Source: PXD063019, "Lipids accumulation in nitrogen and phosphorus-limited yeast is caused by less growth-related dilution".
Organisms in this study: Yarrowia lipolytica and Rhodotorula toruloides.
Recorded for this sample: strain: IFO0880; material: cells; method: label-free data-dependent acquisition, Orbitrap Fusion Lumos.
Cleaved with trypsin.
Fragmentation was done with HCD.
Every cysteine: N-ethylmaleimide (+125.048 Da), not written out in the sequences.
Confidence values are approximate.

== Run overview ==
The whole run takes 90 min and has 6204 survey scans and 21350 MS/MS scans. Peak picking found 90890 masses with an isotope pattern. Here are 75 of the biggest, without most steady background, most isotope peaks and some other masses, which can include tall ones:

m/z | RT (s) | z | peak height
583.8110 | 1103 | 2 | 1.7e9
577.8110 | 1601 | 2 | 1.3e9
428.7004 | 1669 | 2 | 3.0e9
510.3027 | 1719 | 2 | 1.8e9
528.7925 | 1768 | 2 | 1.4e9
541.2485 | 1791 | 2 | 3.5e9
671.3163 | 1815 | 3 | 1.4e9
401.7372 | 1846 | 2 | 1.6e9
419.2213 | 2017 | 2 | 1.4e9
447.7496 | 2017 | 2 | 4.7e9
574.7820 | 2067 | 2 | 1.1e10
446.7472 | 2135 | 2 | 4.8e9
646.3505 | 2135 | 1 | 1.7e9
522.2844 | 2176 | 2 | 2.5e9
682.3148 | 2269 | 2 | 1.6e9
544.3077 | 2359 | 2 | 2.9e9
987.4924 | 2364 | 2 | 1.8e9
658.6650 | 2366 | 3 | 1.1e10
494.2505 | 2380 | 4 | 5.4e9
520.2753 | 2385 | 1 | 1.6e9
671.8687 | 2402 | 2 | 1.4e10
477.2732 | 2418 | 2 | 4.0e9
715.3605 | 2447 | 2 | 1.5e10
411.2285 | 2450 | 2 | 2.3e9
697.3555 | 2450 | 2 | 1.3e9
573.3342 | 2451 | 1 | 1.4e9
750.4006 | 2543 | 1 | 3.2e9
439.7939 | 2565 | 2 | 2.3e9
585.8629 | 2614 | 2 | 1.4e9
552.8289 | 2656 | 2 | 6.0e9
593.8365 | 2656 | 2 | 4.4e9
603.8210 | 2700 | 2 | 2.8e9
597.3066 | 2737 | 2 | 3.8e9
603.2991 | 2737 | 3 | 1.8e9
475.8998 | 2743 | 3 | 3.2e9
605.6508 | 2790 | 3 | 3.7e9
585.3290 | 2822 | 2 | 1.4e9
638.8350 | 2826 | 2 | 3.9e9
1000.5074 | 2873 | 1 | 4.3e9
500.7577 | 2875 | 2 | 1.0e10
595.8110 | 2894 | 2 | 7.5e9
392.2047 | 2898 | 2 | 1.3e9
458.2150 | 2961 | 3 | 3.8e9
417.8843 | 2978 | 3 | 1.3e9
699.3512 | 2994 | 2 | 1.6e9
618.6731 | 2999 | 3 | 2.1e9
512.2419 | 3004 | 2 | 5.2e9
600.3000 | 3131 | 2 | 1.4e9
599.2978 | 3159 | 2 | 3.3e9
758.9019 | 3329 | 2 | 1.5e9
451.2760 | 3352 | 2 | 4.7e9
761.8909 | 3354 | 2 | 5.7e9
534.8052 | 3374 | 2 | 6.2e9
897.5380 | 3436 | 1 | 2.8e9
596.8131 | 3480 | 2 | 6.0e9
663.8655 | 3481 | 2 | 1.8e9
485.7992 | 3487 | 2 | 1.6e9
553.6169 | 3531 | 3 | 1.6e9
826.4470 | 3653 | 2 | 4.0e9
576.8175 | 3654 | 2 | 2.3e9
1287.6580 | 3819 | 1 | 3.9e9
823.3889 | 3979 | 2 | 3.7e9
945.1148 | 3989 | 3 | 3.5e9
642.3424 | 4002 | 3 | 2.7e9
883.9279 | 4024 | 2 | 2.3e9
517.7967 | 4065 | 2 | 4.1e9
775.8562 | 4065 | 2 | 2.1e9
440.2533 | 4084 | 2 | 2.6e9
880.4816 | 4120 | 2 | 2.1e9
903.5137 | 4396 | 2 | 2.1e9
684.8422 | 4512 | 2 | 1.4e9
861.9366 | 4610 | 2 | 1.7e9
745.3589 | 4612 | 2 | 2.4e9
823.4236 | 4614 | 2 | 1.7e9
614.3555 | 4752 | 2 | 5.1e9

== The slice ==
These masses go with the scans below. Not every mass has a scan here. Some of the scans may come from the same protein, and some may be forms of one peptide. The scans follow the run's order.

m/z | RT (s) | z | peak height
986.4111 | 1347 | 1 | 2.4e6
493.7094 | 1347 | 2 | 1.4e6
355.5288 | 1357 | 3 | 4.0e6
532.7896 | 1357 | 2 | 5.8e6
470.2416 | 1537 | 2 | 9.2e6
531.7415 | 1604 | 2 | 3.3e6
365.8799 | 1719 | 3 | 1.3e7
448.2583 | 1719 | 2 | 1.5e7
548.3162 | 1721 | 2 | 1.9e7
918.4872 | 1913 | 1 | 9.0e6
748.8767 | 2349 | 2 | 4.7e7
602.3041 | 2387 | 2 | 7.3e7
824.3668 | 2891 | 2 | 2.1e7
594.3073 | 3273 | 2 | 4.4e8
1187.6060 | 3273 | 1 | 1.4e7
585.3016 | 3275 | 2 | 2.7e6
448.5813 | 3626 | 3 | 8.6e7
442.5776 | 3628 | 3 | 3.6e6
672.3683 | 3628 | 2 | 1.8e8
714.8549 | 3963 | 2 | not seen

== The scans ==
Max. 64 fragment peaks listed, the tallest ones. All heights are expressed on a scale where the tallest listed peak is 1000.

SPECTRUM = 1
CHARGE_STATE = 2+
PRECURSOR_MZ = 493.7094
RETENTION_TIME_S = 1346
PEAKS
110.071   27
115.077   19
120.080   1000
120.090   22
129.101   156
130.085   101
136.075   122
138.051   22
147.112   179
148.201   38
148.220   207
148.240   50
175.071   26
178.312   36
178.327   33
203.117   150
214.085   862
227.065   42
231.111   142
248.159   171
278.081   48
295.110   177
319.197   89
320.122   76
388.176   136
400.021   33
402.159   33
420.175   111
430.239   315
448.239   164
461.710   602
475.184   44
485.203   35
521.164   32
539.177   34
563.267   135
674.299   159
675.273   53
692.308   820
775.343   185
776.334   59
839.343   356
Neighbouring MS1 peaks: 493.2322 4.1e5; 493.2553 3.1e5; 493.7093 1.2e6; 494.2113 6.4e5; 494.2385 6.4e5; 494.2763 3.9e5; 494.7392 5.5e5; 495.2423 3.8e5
Top hit: FM(+15.99)EDEATK (99%)
From: Succinate--CoA ligase [ADP-forming] subunit alpha, mitochondrial (AAT19DRAFT_16144, A0A2T0A5U1)
Marked peaks: 120.080 imm(F); 129.101 y1-H2O; 130.085 y1-NH3; 147.112 y1; 231.111 b2-CH4SO; 248.159 y2; 295.110 b2; 319.197 y3; 388.176 y7-CH4SO^2; 420.175 y7^2; 448.239 y4; 461.710 p-CH4SO^2; 475.184 b4-CH4SO; 521.164 b4-H2O; 539.177 b4; 563.267 y5; 674.299 y6-H2O; 692.308 y6; 775.343 y7-CH4SO; 839.343 y7

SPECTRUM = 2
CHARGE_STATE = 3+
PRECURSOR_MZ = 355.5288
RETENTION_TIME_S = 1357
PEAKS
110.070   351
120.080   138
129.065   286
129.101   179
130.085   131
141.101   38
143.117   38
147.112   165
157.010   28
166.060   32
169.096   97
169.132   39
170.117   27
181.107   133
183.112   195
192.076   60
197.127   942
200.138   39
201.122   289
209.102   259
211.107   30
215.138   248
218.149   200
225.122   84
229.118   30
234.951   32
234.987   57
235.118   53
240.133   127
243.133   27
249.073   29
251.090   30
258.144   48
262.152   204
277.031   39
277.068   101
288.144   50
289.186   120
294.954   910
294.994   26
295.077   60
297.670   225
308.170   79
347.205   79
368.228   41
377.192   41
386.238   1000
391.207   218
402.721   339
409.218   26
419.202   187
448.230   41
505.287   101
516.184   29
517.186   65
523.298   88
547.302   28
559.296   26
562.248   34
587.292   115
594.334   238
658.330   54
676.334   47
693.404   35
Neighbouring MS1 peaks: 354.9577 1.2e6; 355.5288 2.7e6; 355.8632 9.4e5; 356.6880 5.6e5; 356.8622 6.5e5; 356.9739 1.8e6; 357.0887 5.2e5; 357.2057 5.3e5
Top hit: EIEVAHPAAK (99%)
From: T-complex protein 1 subunit gamma (AAT19DRAFT_15715, A0A2T0A4M0)
Marked peaks: 110.070 imm(H); 129.101 y1-H2O; 130.085 y1-NH3; 141.101 int(PA-CO); 147.112 y1; 169.096 int(PA); 181.107 int(AH-CO); 200.138 y2-H2O; 201.122 y2-NH3; 209.102 int(AH); 211.107 int(EV-H2O); 215.138 a2; 218.149 y2; 225.122 b2-H2O; 229.118 int(EV); 235.118 int(HP); 240.133 int(PAA); 243.133 b2; 262.152 y5^2; 289.186 y3; 297.670 y6^2; 308.170 int(VAH); 347.205 y7^2; 368.228 y4-H2O; 377.192 int(AHPA); 386.238 y4; 402.721 y8-H2O^2; 523.298 y5; 594.334 y6; 693.404 y7

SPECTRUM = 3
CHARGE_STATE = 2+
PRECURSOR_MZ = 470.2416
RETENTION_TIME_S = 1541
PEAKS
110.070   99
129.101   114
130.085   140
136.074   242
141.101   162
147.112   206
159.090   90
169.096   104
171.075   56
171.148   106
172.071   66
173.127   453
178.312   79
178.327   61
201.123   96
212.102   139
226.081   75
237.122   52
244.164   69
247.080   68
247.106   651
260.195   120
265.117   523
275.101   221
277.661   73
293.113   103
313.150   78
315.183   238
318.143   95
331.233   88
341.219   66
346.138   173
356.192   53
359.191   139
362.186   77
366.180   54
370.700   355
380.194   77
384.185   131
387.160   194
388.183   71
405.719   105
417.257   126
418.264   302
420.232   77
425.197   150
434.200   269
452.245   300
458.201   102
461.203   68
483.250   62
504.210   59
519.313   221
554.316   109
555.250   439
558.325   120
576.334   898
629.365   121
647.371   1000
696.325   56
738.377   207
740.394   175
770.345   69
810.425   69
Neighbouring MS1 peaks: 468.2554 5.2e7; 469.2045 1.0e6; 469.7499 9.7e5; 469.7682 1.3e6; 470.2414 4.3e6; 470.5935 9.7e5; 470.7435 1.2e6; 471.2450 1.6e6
Top hit: EYAGTSALK (99%)
From: SacI homology domain-domain containing protein (FGENESH: predicted gene_7.346, A0A0K3CHX6)
Marked peaks: 129.101 y1-H2O; 130.085 y1-NH3; 136.074 imm(Y); 147.112 y1; 201.123 y4-NH3^2; 260.195 y2; 265.117 a2; 275.101 b2-H2O; 293.113 b2; 315.183 y7-H2O^2; 331.233 y3; 346.138 b3-H2O; 405.719 y8^2; 418.264 y4; 504.210 b5-H2O; 519.313 y5; 558.325 y6-H2O; 576.334 y6; 629.365 y7-H2O; 647.371 y7; 810.425 y8

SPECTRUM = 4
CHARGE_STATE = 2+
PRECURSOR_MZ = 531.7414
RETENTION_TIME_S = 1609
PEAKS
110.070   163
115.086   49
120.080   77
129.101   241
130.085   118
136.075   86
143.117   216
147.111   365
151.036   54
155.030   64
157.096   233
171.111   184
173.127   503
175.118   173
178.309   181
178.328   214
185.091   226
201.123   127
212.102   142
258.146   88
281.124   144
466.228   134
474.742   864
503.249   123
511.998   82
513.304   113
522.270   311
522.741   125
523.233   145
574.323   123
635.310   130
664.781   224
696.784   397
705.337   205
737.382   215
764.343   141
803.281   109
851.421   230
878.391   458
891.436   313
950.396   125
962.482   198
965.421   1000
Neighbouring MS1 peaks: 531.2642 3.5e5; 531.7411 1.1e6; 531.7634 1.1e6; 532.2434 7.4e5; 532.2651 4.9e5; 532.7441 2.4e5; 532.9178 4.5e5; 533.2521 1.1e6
Top hit: PSNEDEMLK (99%)
From: T-complex protein 1 subunit gamma (AAT19DRAFT_15715, A0A2T0A4M0)
Marked peaks: 129.101 y1-H2O; 130.085 y1-NH3; 147.111 y1; 157.096 a2; 185.091 b2; 281.124 b3-H2O; 503.249 y4-NH3; 522.741 p-H2O^2; 523.233 p-NH3^2; 635.310 y5; 764.343 y6; 803.281 b7; 878.391 y7; 965.421 y8

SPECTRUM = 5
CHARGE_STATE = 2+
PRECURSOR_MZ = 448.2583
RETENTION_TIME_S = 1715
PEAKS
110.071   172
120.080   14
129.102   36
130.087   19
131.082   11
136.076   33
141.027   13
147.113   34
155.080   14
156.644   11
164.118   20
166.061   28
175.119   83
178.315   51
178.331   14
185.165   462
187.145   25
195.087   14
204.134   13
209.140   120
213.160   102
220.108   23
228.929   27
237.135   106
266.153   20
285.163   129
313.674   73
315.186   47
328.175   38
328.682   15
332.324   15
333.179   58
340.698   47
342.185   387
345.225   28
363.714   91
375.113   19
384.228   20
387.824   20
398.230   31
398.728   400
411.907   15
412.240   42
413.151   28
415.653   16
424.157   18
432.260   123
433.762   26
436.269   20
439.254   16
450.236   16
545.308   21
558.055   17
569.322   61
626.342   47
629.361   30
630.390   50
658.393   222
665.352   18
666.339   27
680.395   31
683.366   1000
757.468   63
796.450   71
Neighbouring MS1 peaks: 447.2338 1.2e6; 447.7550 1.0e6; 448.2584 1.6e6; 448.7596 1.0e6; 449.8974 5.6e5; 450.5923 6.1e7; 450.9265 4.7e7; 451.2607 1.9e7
Top hit: VIGGHSVAR (99%)
From: ISWI chromatin-remodeling complex ATPase ISW2 (AAT19DRAFT_8977, A0A2T0AIT5)
Marked peaks: 110.071 imm(H); 175.119 y1; 185.165 a2; 195.087 int(GH); 213.160 b2; 285.163 y5^2; 313.674 y6^2; 333.179 y7-H2O^2; 342.185 y7^2; 345.225 y3; 398.728 y8^2; 432.260 y4; 439.254 p-H2O^2; 569.322 y5; 626.342 y6; 665.352 y7-H2O; 666.339 y7-NH3; 683.366 y7; 796.450 y8

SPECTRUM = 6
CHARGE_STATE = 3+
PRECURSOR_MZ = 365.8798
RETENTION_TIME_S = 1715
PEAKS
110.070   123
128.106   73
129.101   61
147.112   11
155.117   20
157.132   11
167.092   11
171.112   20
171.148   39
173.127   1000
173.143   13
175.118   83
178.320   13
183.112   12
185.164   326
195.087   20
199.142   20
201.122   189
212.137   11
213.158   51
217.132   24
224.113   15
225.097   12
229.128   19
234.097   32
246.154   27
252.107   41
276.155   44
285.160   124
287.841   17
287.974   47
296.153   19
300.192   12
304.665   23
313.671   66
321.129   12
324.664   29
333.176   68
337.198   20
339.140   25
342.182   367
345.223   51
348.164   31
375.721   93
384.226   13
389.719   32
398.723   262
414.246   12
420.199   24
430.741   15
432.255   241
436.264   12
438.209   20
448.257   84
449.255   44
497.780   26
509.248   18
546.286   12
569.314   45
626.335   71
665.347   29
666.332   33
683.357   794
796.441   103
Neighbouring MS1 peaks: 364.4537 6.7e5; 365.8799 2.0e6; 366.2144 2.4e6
Against scan 5, this peptide measures about 200.12 Da heavier. The two peak together, so the shorter may have broken off the longer in the ion source. Shared peaks include that scan's y5, y5^2, y6, y6^2, y7, y7^2, y8 and y8^2.
Top hit: TVVIGGHSVAR (99%)
From: ISWI chromatin-remodeling complex ATPase ISW2 (AAT19DRAFT_8977, A0A2T0AIT5)
Marked peaks: 110.070 imm(H); 167.092 int(GH-CO); 171.112 int(IG); 171.148 int(VV-CO); 173.127 a2; 175.118 y1; 183.112 b2-H2O; 185.164 int(VI-CO); 195.087 int(GH); 199.142 int(VV); 201.122 b2; 213.158 int(VI); 225.097 int(HS); 229.128 y2-NH3; 246.154 y2; 252.107 int(GGH); 276.155 y5-H2O^2; 285.160 y5^2; 300.192 b3; 304.665 y6-H2O^2; 313.671 y6^2; 333.176 y7-H2O^2; 339.140 int(GGHS); 342.182 y7^2; 345.223 y3; 389.719 y8-H2O^2; 398.723 y8^2; 414.246 y4-H2O; 432.255 y4; 448.257 y9^2; 569.314 y5; 626.335 y6; 665.347 y7-H2O; 666.332 y7-NH3; 683.357 y7; 796.441 y8

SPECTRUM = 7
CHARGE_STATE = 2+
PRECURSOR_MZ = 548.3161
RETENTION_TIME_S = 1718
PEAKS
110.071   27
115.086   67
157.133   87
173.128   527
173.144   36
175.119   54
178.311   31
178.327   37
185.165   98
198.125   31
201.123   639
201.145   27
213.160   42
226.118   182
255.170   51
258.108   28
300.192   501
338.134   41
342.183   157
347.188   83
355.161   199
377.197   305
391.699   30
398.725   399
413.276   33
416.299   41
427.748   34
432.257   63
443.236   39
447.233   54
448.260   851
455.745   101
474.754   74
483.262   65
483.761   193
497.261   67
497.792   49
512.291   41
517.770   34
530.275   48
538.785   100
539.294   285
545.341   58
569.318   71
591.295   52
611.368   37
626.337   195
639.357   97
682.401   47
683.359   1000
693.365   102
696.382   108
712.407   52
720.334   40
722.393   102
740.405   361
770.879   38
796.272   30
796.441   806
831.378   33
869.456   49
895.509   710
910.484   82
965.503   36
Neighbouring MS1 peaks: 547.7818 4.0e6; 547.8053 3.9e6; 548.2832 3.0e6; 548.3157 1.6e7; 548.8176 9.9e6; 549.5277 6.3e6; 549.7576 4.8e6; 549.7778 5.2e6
The same neutral mass as scan 6, in a different charge state and at about the same time. Recurring here: scan 6's y4, y5, y6, y7, y7^2, y8, y8^2 and y9^2.
Top hit: TVVIGGHSVAR (99%)
From: ISWI chromatin-remodeling complex ATPase ISW2 (AAT19DRAFT_8977, A0A2T0AIT5)
Marked peaks: 110.071 imm(H); 173.128 a2; 175.119 y1; 185.165 int(VI-CO); 201.123 b2; 213.160 int(VI); 300.192 b3; 342.183 y7^2; 398.725 y8^2; 413.276 b4; 432.257 y4; 448.260 y9^2; 497.792 y10^2; 569.318 y5; 626.337 y6; 683.359 y7; 796.441 y8; 895.509 y9

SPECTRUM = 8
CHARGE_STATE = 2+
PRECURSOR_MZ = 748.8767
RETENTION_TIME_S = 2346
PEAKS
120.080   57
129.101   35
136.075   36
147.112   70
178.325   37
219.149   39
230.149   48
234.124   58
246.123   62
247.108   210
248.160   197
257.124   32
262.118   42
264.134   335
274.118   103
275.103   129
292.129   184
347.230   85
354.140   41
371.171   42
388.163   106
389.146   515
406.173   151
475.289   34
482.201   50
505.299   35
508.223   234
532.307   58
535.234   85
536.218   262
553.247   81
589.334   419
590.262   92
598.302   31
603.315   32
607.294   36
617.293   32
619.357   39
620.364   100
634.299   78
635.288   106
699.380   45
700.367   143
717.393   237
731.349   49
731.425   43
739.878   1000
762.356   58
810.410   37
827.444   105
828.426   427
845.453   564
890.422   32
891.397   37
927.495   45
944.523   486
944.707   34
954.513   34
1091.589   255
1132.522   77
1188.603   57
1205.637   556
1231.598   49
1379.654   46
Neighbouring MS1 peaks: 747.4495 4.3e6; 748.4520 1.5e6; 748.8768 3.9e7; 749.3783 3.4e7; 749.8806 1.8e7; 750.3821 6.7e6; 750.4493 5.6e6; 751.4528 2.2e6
Top hit: QYNFVQQGGQVTK (99%)
From: RHTO0S04e06370g1_1 (RHTO0S_04e06370g, A0A061AXW3)
Marked peaks: 120.080 imm(F); 129.101 y1-H2O; 136.075 imm(Y); 147.112 y1; 230.149 y2-H2O; 234.124 int(NF-CO); 248.160 y2; 257.124 int(QQ); 262.118 int(NF); 264.134 a2; 274.118 b2-H2O; 275.103 b2-NH3; 292.129 b2; 347.230 y3; 371.171 int(QQGG); 388.163 b3-H2O; 389.146 b3-NH3; 406.173 b3; 475.289 y4; 532.307 y5; 535.234 b4-H2O; 536.218 b4-NH3; 553.247 b4; 589.334 y6; 603.315 y11^2; 634.299 b5-H2O; 635.288 b5-NH3; 699.380 y7-H2O; 700.367 y7-NH3; 717.393 y7; 739.878 p-H2O^2; 762.356 b6-H2O; 827.444 y8-H2O; 828.426 y8-NH3; 845.453 y8; 890.422 b7-H2O; 891.397 b7-NH3; 927.495 y9-NH3; 944.523 y9; 1091.589 y10; 1132.522 b10-H2O; 1188.603 y11-NH3; 1205.637 y11; 1231.598 b11-H2O

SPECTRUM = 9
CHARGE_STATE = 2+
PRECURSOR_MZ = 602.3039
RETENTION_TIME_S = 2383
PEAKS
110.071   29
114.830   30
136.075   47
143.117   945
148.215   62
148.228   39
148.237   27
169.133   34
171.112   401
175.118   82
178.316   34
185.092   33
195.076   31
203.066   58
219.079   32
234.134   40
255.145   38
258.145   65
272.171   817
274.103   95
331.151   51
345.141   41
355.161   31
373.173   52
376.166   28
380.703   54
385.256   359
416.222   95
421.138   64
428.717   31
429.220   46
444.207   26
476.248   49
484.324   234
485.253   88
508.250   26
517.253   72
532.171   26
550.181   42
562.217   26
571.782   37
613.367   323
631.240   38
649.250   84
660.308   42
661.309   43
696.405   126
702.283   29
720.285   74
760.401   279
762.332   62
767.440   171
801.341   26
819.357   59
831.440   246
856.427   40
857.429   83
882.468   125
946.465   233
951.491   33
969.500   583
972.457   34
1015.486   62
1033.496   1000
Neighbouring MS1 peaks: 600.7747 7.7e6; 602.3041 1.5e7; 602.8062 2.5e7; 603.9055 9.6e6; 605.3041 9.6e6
Top hit: AVSDAM(+15.99)EVIPR (99%)
From: T-complex protein 1 subunit gamma (AAT19DRAFT_15715, A0A2T0A4M0)
Marked peaks: 143.117 a2; 171.112 b2; 175.118 y1; 203.066 int(SD); 219.079 int(AM(+15.99)); 255.145 y2-NH3; 258.145 b3; 272.171 y2; 274.103 int(SDA); 355.161 b4-H2O; 373.173 b4; 380.703 y6^2; 385.256 y3; 416.222 y7^2; 421.138 int(SDAM(+15.99)); 444.207 b5; 484.324 y4; 485.253 y9-CH4SO^2; 508.250 y9-H2O^2; 517.253 y9^2; 613.367 y5; 696.405 y6-CH4SO; 702.283 b7-H2O; 720.285 b7; 760.401 y6; 767.440 y7-CH4SO; 801.341 b8-H2O; 819.357 b8; 831.440 y7; 882.468 y8-CH4SO; 946.465 y8; 969.500 y9-CH4SO; 1015.486 y9-H2O; 1033.496 y9

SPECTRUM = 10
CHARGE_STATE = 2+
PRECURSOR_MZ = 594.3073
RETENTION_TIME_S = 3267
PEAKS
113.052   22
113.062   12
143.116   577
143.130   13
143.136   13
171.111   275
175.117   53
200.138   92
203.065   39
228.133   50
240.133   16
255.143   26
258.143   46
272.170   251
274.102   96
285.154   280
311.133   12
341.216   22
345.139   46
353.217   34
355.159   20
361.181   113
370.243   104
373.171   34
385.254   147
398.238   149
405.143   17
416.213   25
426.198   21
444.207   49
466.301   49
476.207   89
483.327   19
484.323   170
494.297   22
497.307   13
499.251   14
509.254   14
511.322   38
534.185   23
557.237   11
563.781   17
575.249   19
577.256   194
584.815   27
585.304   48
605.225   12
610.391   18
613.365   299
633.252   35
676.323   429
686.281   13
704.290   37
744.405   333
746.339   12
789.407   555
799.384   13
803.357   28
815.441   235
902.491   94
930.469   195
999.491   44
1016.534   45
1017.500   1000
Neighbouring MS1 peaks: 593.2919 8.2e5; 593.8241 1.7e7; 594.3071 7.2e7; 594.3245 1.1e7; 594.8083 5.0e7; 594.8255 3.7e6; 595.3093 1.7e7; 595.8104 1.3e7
Against scan 9, the neutral mass is about 15.99 Da lighter. Recurring here: scan 9's b3, b4, b5, y1, y2, y3, y4 and y5. Moved by the same mass: scan 9's b7 to 704.290, b8 to 803.357, y6 to 744.405, y7 to 815.441, y8 to 930.469.
Top hit: AVSDAMEVIPR (99%)
From: T-complex protein 1 subunit gamma (AAT19DRAFT_15715, A0A2T0A4M0)
Marked peaks: 143.116 a2; 171.111 b2; 175.117 y1; 203.065 int(SD); 240.133 b3-H2O; 255.143 y2-NH3; 258.143 b3; 272.170 y2; 274.102 int(SDA); 355.159 b4-H2O; 373.171 b4; 385.254 y3; 405.143 int(SDAM); 416.213 a5; 426.198 b5-H2O; 444.207 b5; 484.323 y4; 509.254 y9^2; 557.237 b6-H2O; 575.249 b6; 585.304 p-H2O^2; 613.365 y5; 686.281 b7-H2O; 704.290 b7; 744.405 y6; 803.357 b8; 815.441 y7; 930.469 y8; 999.491 y9-H2O; 1017.500 y9

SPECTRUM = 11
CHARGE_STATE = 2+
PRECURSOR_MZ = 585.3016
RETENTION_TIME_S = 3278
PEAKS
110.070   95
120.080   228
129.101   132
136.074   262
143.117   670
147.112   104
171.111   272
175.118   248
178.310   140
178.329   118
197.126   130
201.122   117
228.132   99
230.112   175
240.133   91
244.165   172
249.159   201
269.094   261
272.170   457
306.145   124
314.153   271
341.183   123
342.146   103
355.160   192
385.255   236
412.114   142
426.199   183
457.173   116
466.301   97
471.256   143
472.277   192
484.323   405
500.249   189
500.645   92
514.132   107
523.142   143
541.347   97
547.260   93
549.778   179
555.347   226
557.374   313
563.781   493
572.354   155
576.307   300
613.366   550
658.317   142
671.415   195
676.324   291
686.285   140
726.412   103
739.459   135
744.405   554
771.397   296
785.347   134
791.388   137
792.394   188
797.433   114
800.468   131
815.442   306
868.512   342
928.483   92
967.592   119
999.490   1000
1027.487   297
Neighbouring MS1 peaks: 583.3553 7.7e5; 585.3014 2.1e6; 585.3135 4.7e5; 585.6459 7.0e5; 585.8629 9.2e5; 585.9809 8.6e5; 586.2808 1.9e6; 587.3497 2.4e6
Relative to scan 10, this peptide measures about 18.01 Da lighter. Shared peaks include scan 10's b2, y1, y2, y3, y4, y5, y6 and y7. Moved by the same mass: that scan's b4 to 355.160, b5 to 426.199, b7 to 686.285, b8 to 785.347, y9 to 999.490.
Top hit: AVSD(-18.01)AMEVIPR (55%) / AVS(-18.01)DAMEVIPR (35%)
Too few site-determining ions to place the modification firmly.
From: T-complex protein 1 subunit gamma (AAT19DRAFT_15715, A0A2T0A4M0)
Marked peaks (first sequence): 143.117 a2; 171.111 b2; 175.118 y1; 240.133 b3-H2O; 272.170 y2; 355.160 b4; 385.255 y3; 426.199 b5; 484.323 y4; 500.249 y9^2; 549.778 y10^2; 613.366 y5; 686.285 b7; 744.405 y6; 785.347 b8; 797.433 y7-H2O; 815.442 y7; 999.490 y9

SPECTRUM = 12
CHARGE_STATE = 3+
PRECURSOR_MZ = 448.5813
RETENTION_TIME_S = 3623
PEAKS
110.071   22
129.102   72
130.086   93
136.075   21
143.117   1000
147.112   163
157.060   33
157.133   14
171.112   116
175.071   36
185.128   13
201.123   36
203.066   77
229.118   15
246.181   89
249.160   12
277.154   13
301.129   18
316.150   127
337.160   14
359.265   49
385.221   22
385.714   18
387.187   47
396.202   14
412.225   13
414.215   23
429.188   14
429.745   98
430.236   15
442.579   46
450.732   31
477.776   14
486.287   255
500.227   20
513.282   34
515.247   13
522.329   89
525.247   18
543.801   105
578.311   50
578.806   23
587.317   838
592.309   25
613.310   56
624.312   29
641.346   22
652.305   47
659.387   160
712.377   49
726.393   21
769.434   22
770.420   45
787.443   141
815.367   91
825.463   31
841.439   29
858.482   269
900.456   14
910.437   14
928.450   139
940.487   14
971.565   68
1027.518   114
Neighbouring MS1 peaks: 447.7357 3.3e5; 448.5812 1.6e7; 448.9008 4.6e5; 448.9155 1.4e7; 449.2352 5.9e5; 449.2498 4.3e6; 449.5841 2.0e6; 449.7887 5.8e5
Top hit: GISDLAQHYLVK (99%)
From: T-complex protein 1 subunit gamma (AAT19DRAFT_15715, A0A2T0A4M0)
Marked peaks: 110.071 imm(H); 129.102 y1-H2O; 130.086 y1-NH3; 136.075 imm(Y); 143.117 a2; 147.112 y1; 157.133 int(LA-CO); 171.112 b2; 175.071 int(SD-CO); 185.128 int(LA); 201.123 int(IS); 203.066 int(SD); 229.118 int(DL); 246.181 y2; 249.160 int(YL-CO); 277.154 int(YL); 301.129 int(HY); 316.150 int(ISD); 337.160 int(AQH); 359.265 y3; 385.714 y6-NH3^2; 387.187 int(SDLA); 414.215 int(HYL); 429.188 int(QHY); 429.745 y7^2; 442.579 p-H2O^3; 477.776 y8-NH3^2; 486.287 y8^2; 500.227 int(AQHY); 513.282 int(HYLV); 522.329 y4; 543.801 y9^2; 578.311 y10-H2O^2; 578.806 y10-NH3^2; 587.317 y10^2; 659.387 y5; 770.420 y6-NH3; 787.443 y6; 858.482 y7; 971.565 y8

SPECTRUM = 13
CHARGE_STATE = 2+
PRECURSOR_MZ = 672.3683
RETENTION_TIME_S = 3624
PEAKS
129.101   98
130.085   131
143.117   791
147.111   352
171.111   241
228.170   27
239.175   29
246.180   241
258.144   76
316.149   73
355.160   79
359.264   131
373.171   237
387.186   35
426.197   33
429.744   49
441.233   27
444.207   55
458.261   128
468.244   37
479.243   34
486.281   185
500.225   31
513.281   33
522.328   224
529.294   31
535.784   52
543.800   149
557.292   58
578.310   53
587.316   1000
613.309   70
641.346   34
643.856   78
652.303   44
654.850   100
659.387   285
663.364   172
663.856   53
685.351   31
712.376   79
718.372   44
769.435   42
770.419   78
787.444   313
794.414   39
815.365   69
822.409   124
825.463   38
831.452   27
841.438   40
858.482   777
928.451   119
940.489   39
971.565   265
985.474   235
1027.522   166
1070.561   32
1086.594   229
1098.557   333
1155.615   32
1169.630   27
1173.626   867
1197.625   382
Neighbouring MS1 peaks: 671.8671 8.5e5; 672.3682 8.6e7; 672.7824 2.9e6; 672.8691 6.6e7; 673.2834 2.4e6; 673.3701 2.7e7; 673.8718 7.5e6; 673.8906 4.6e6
The same neutral mass as scan 12, at another charge and at about the same time. Recurring here: scan 12's y4, y5, y6, y7, y7^2, y8, y9^2 and y10^2.
Top hit: GISDLAQHYLVK (99%)
From: T-complex protein 1 subunit gamma (AAT19DRAFT_15715, A0A2T0A4M0)
Marked peaks: 129.101 y1-H2O; 130.085 y1-NH3; 143.117 a2; 147.111 y1; 171.111 b2; 228.170 y2-H2O; 246.180 y2; 258.144 b3; 316.149 int(ISD); 355.160 b4-H2O; 359.264 y3; 373.171 b4; 387.186 int(SDLA); 429.744 y7^2; 468.244 b5-H2O; 500.225 int(AQHY); 513.281 int(HYLV); 522.328 y4; 529.294 a6; 543.800 y9^2; 557.292 b6; 578.310 y10-H2O^2; 587.316 y10^2; 643.856 y11^2; 659.387 y5; 663.364 p-H2O^2; 663.856 p-NH3^2; 685.351 b7; 770.419 y6-NH3; 787.444 y6; 794.414 a8; 822.409 b8; 858.482 y7; 971.565 y8; 985.474 b9; 1070.561 a10; 1086.594 y9; 1098.557 b10; 1155.615 y10-H2O; 1169.630 a11; 1173.626 y10; 1197.625 b11

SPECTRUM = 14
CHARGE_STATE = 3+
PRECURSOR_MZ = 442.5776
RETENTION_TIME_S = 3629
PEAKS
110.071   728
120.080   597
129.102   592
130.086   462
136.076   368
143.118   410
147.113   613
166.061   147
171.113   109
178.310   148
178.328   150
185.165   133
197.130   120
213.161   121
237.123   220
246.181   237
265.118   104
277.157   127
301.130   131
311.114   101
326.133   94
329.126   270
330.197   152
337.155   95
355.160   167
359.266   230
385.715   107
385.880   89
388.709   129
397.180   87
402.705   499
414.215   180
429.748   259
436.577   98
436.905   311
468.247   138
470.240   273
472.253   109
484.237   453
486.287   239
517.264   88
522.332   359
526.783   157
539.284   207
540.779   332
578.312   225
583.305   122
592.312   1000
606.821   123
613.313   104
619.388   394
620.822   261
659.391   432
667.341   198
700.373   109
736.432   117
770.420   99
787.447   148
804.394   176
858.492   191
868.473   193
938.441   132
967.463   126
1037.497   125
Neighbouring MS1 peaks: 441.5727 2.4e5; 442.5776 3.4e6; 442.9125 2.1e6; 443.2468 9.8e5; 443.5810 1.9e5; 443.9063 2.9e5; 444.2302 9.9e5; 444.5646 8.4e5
Compared with scan 13, the neutral mass is about 18.01 Da lighter. Shared peaks include that scan's y1, y2, y3, y4, y5, y6, y7 and y7^2. Shifted by that mass: scan 13's b4 to 355.160, b6 to 539.284, b7 to 667.341, b8 to 804.394, b9 to 967.463.
Top hit: GISD(-18.01)LAQHYLVK (50%) / GIS(-18.01)DLAQHYLVK (40%)
Too few site-determining ions to place the modification firmly.
From: T-complex protein 1 subunit gamma (AAT19DRAFT_15715, A0A2T0A4M0)
Marked peaks (first sequence): 110.071 imm(H); 129.102 y1-H2O; 130.086 y1-NH3; 136.076 imm(Y); 143.118 a2; 147.113 y1; 171.113 b2; 185.165 int(LV-CO); 213.161 int(LV); 246.181 y2; 277.157 int(YL); 301.130 int(HY); 330.197 y5^2; 337.155 b4-H2O; 355.160 b4; 359.266 y3; 385.715 y6-NH3^2; 385.880 y10^3; 402.705 b8^2; 414.215 int(HYL); 429.748 y7^2; 436.577 p-H2O^3; 436.905 p-NH3^3; 468.247 b5; 484.237 b9^2; 486.287 y8^2; 522.332 y4; 539.284 b6; 540.779 b10^2; 578.312 y10^2; 659.391 y5; 667.341 b7; 770.420 y6-NH3; 787.447 y6; 804.394 b8; 858.492 y7; 967.463 b9

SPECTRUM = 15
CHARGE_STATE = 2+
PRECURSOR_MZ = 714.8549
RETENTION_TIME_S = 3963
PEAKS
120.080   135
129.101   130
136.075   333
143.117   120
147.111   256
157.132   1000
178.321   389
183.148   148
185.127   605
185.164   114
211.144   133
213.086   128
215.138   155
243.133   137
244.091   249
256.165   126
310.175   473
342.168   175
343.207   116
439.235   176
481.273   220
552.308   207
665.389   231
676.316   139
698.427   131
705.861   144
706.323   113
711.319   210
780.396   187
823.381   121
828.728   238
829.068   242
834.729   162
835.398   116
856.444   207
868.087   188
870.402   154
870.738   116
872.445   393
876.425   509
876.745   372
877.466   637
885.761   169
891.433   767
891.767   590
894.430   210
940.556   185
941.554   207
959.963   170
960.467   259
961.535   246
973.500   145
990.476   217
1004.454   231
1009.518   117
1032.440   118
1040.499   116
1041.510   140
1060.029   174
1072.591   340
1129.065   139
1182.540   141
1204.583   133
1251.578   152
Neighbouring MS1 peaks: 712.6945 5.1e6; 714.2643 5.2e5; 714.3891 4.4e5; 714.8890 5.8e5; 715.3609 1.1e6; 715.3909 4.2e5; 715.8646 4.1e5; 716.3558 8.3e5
Top hit: no peptide assigned

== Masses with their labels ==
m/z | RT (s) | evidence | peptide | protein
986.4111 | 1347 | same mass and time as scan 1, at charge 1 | FM(+15.99)EDEATK | Succinate--CoA ligase [ADP-forming] subunit alpha, mitochondrial (A0A2T0A5U1)
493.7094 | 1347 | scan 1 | FM(+15.99)EDEATK | Succinate--CoA ligase [ADP-forming] subunit alpha, mitochondrial (A0A2T0A5U1)
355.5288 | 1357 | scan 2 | EIEVAHPAAK | T-complex protein 1 subunit gamma (A0A2T0A4M0)
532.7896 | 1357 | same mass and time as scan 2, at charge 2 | EIEVAHPAAK | T-complex protein 1 subunit gamma (A0A2T0A4M0)
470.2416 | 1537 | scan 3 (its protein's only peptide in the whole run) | EYAGTSALK | SacI homology domain-domain containing protein (A0A0K3CHX6) (rests on one peptide)
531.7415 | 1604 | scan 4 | PSNEDEMLK | T-complex protein 1 subunit gamma (A0A2T0A4M0)
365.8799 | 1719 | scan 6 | TVVIGGHSVAR | ISWI chromatin-remodeling complex ATPase ISW2 (A0A2T0AIT5)
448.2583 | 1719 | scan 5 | VIGGHSVAR | ISWI chromatin-remodeling complex ATPase ISW2 (A0A2T0AIT5)
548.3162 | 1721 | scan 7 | TVVIGGHSVAR | ISWI chromatin-remodeling complex ATPase ISW2 (A0A2T0AIT5)
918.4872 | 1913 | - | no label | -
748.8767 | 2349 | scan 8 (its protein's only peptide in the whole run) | QYNFVQQGGQVTK | RHTO0S04e06370g1_1 (A0A061AXW3) (rests on one peptide)
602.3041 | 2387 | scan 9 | AVSDAM(+15.99)EVIPR | T-complex protein 1 subunit gamma (A0A2T0A4M0)
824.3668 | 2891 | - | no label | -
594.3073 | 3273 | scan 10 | AVSDAMEVIPR | T-complex protein 1 subunit gamma (A0A2T0A4M0)
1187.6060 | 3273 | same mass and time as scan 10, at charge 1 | AVSDAMEVIPR | T-complex protein 1 subunit gamma (A0A2T0A4M0)
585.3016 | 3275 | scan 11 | AVSD(-18.01)AMEVIPR (site uncertain) | T-complex protein 1 subunit gamma (A0A2T0A4M0)
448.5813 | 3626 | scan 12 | GISDLAQHYLVK | T-complex protein 1 subunit gamma (A0A2T0A4M0)
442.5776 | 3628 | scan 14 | GISD(-18.01)LAQHYLVK (site uncertain) | T-complex protein 1 subunit gamma (A0A2T0A4M0)
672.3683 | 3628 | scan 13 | GISDLAQHYLVK | T-complex protein 1 subunit gamma (A0A2T0A4M0)
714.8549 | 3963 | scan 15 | no label | -

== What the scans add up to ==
- Scans 2, 4, 9, 10, 11, 12, 13 and 14: 4 peptides of T-complex protein 1 subunit gamma (AAT19DRAFT_15715, A0A2T0A4M0). These scans cover residues 67-76, 144-152, 293-304 and 437-447 of its 542 residues.
- Scans 5, 6 and 7: 2 peptides of ISWI chromatin-remodeling complex ATPase ISW2 (AAT19DRAFT_8977, A0A2T0AIT5). These scans cover residues 894-904 of its 1084 residues.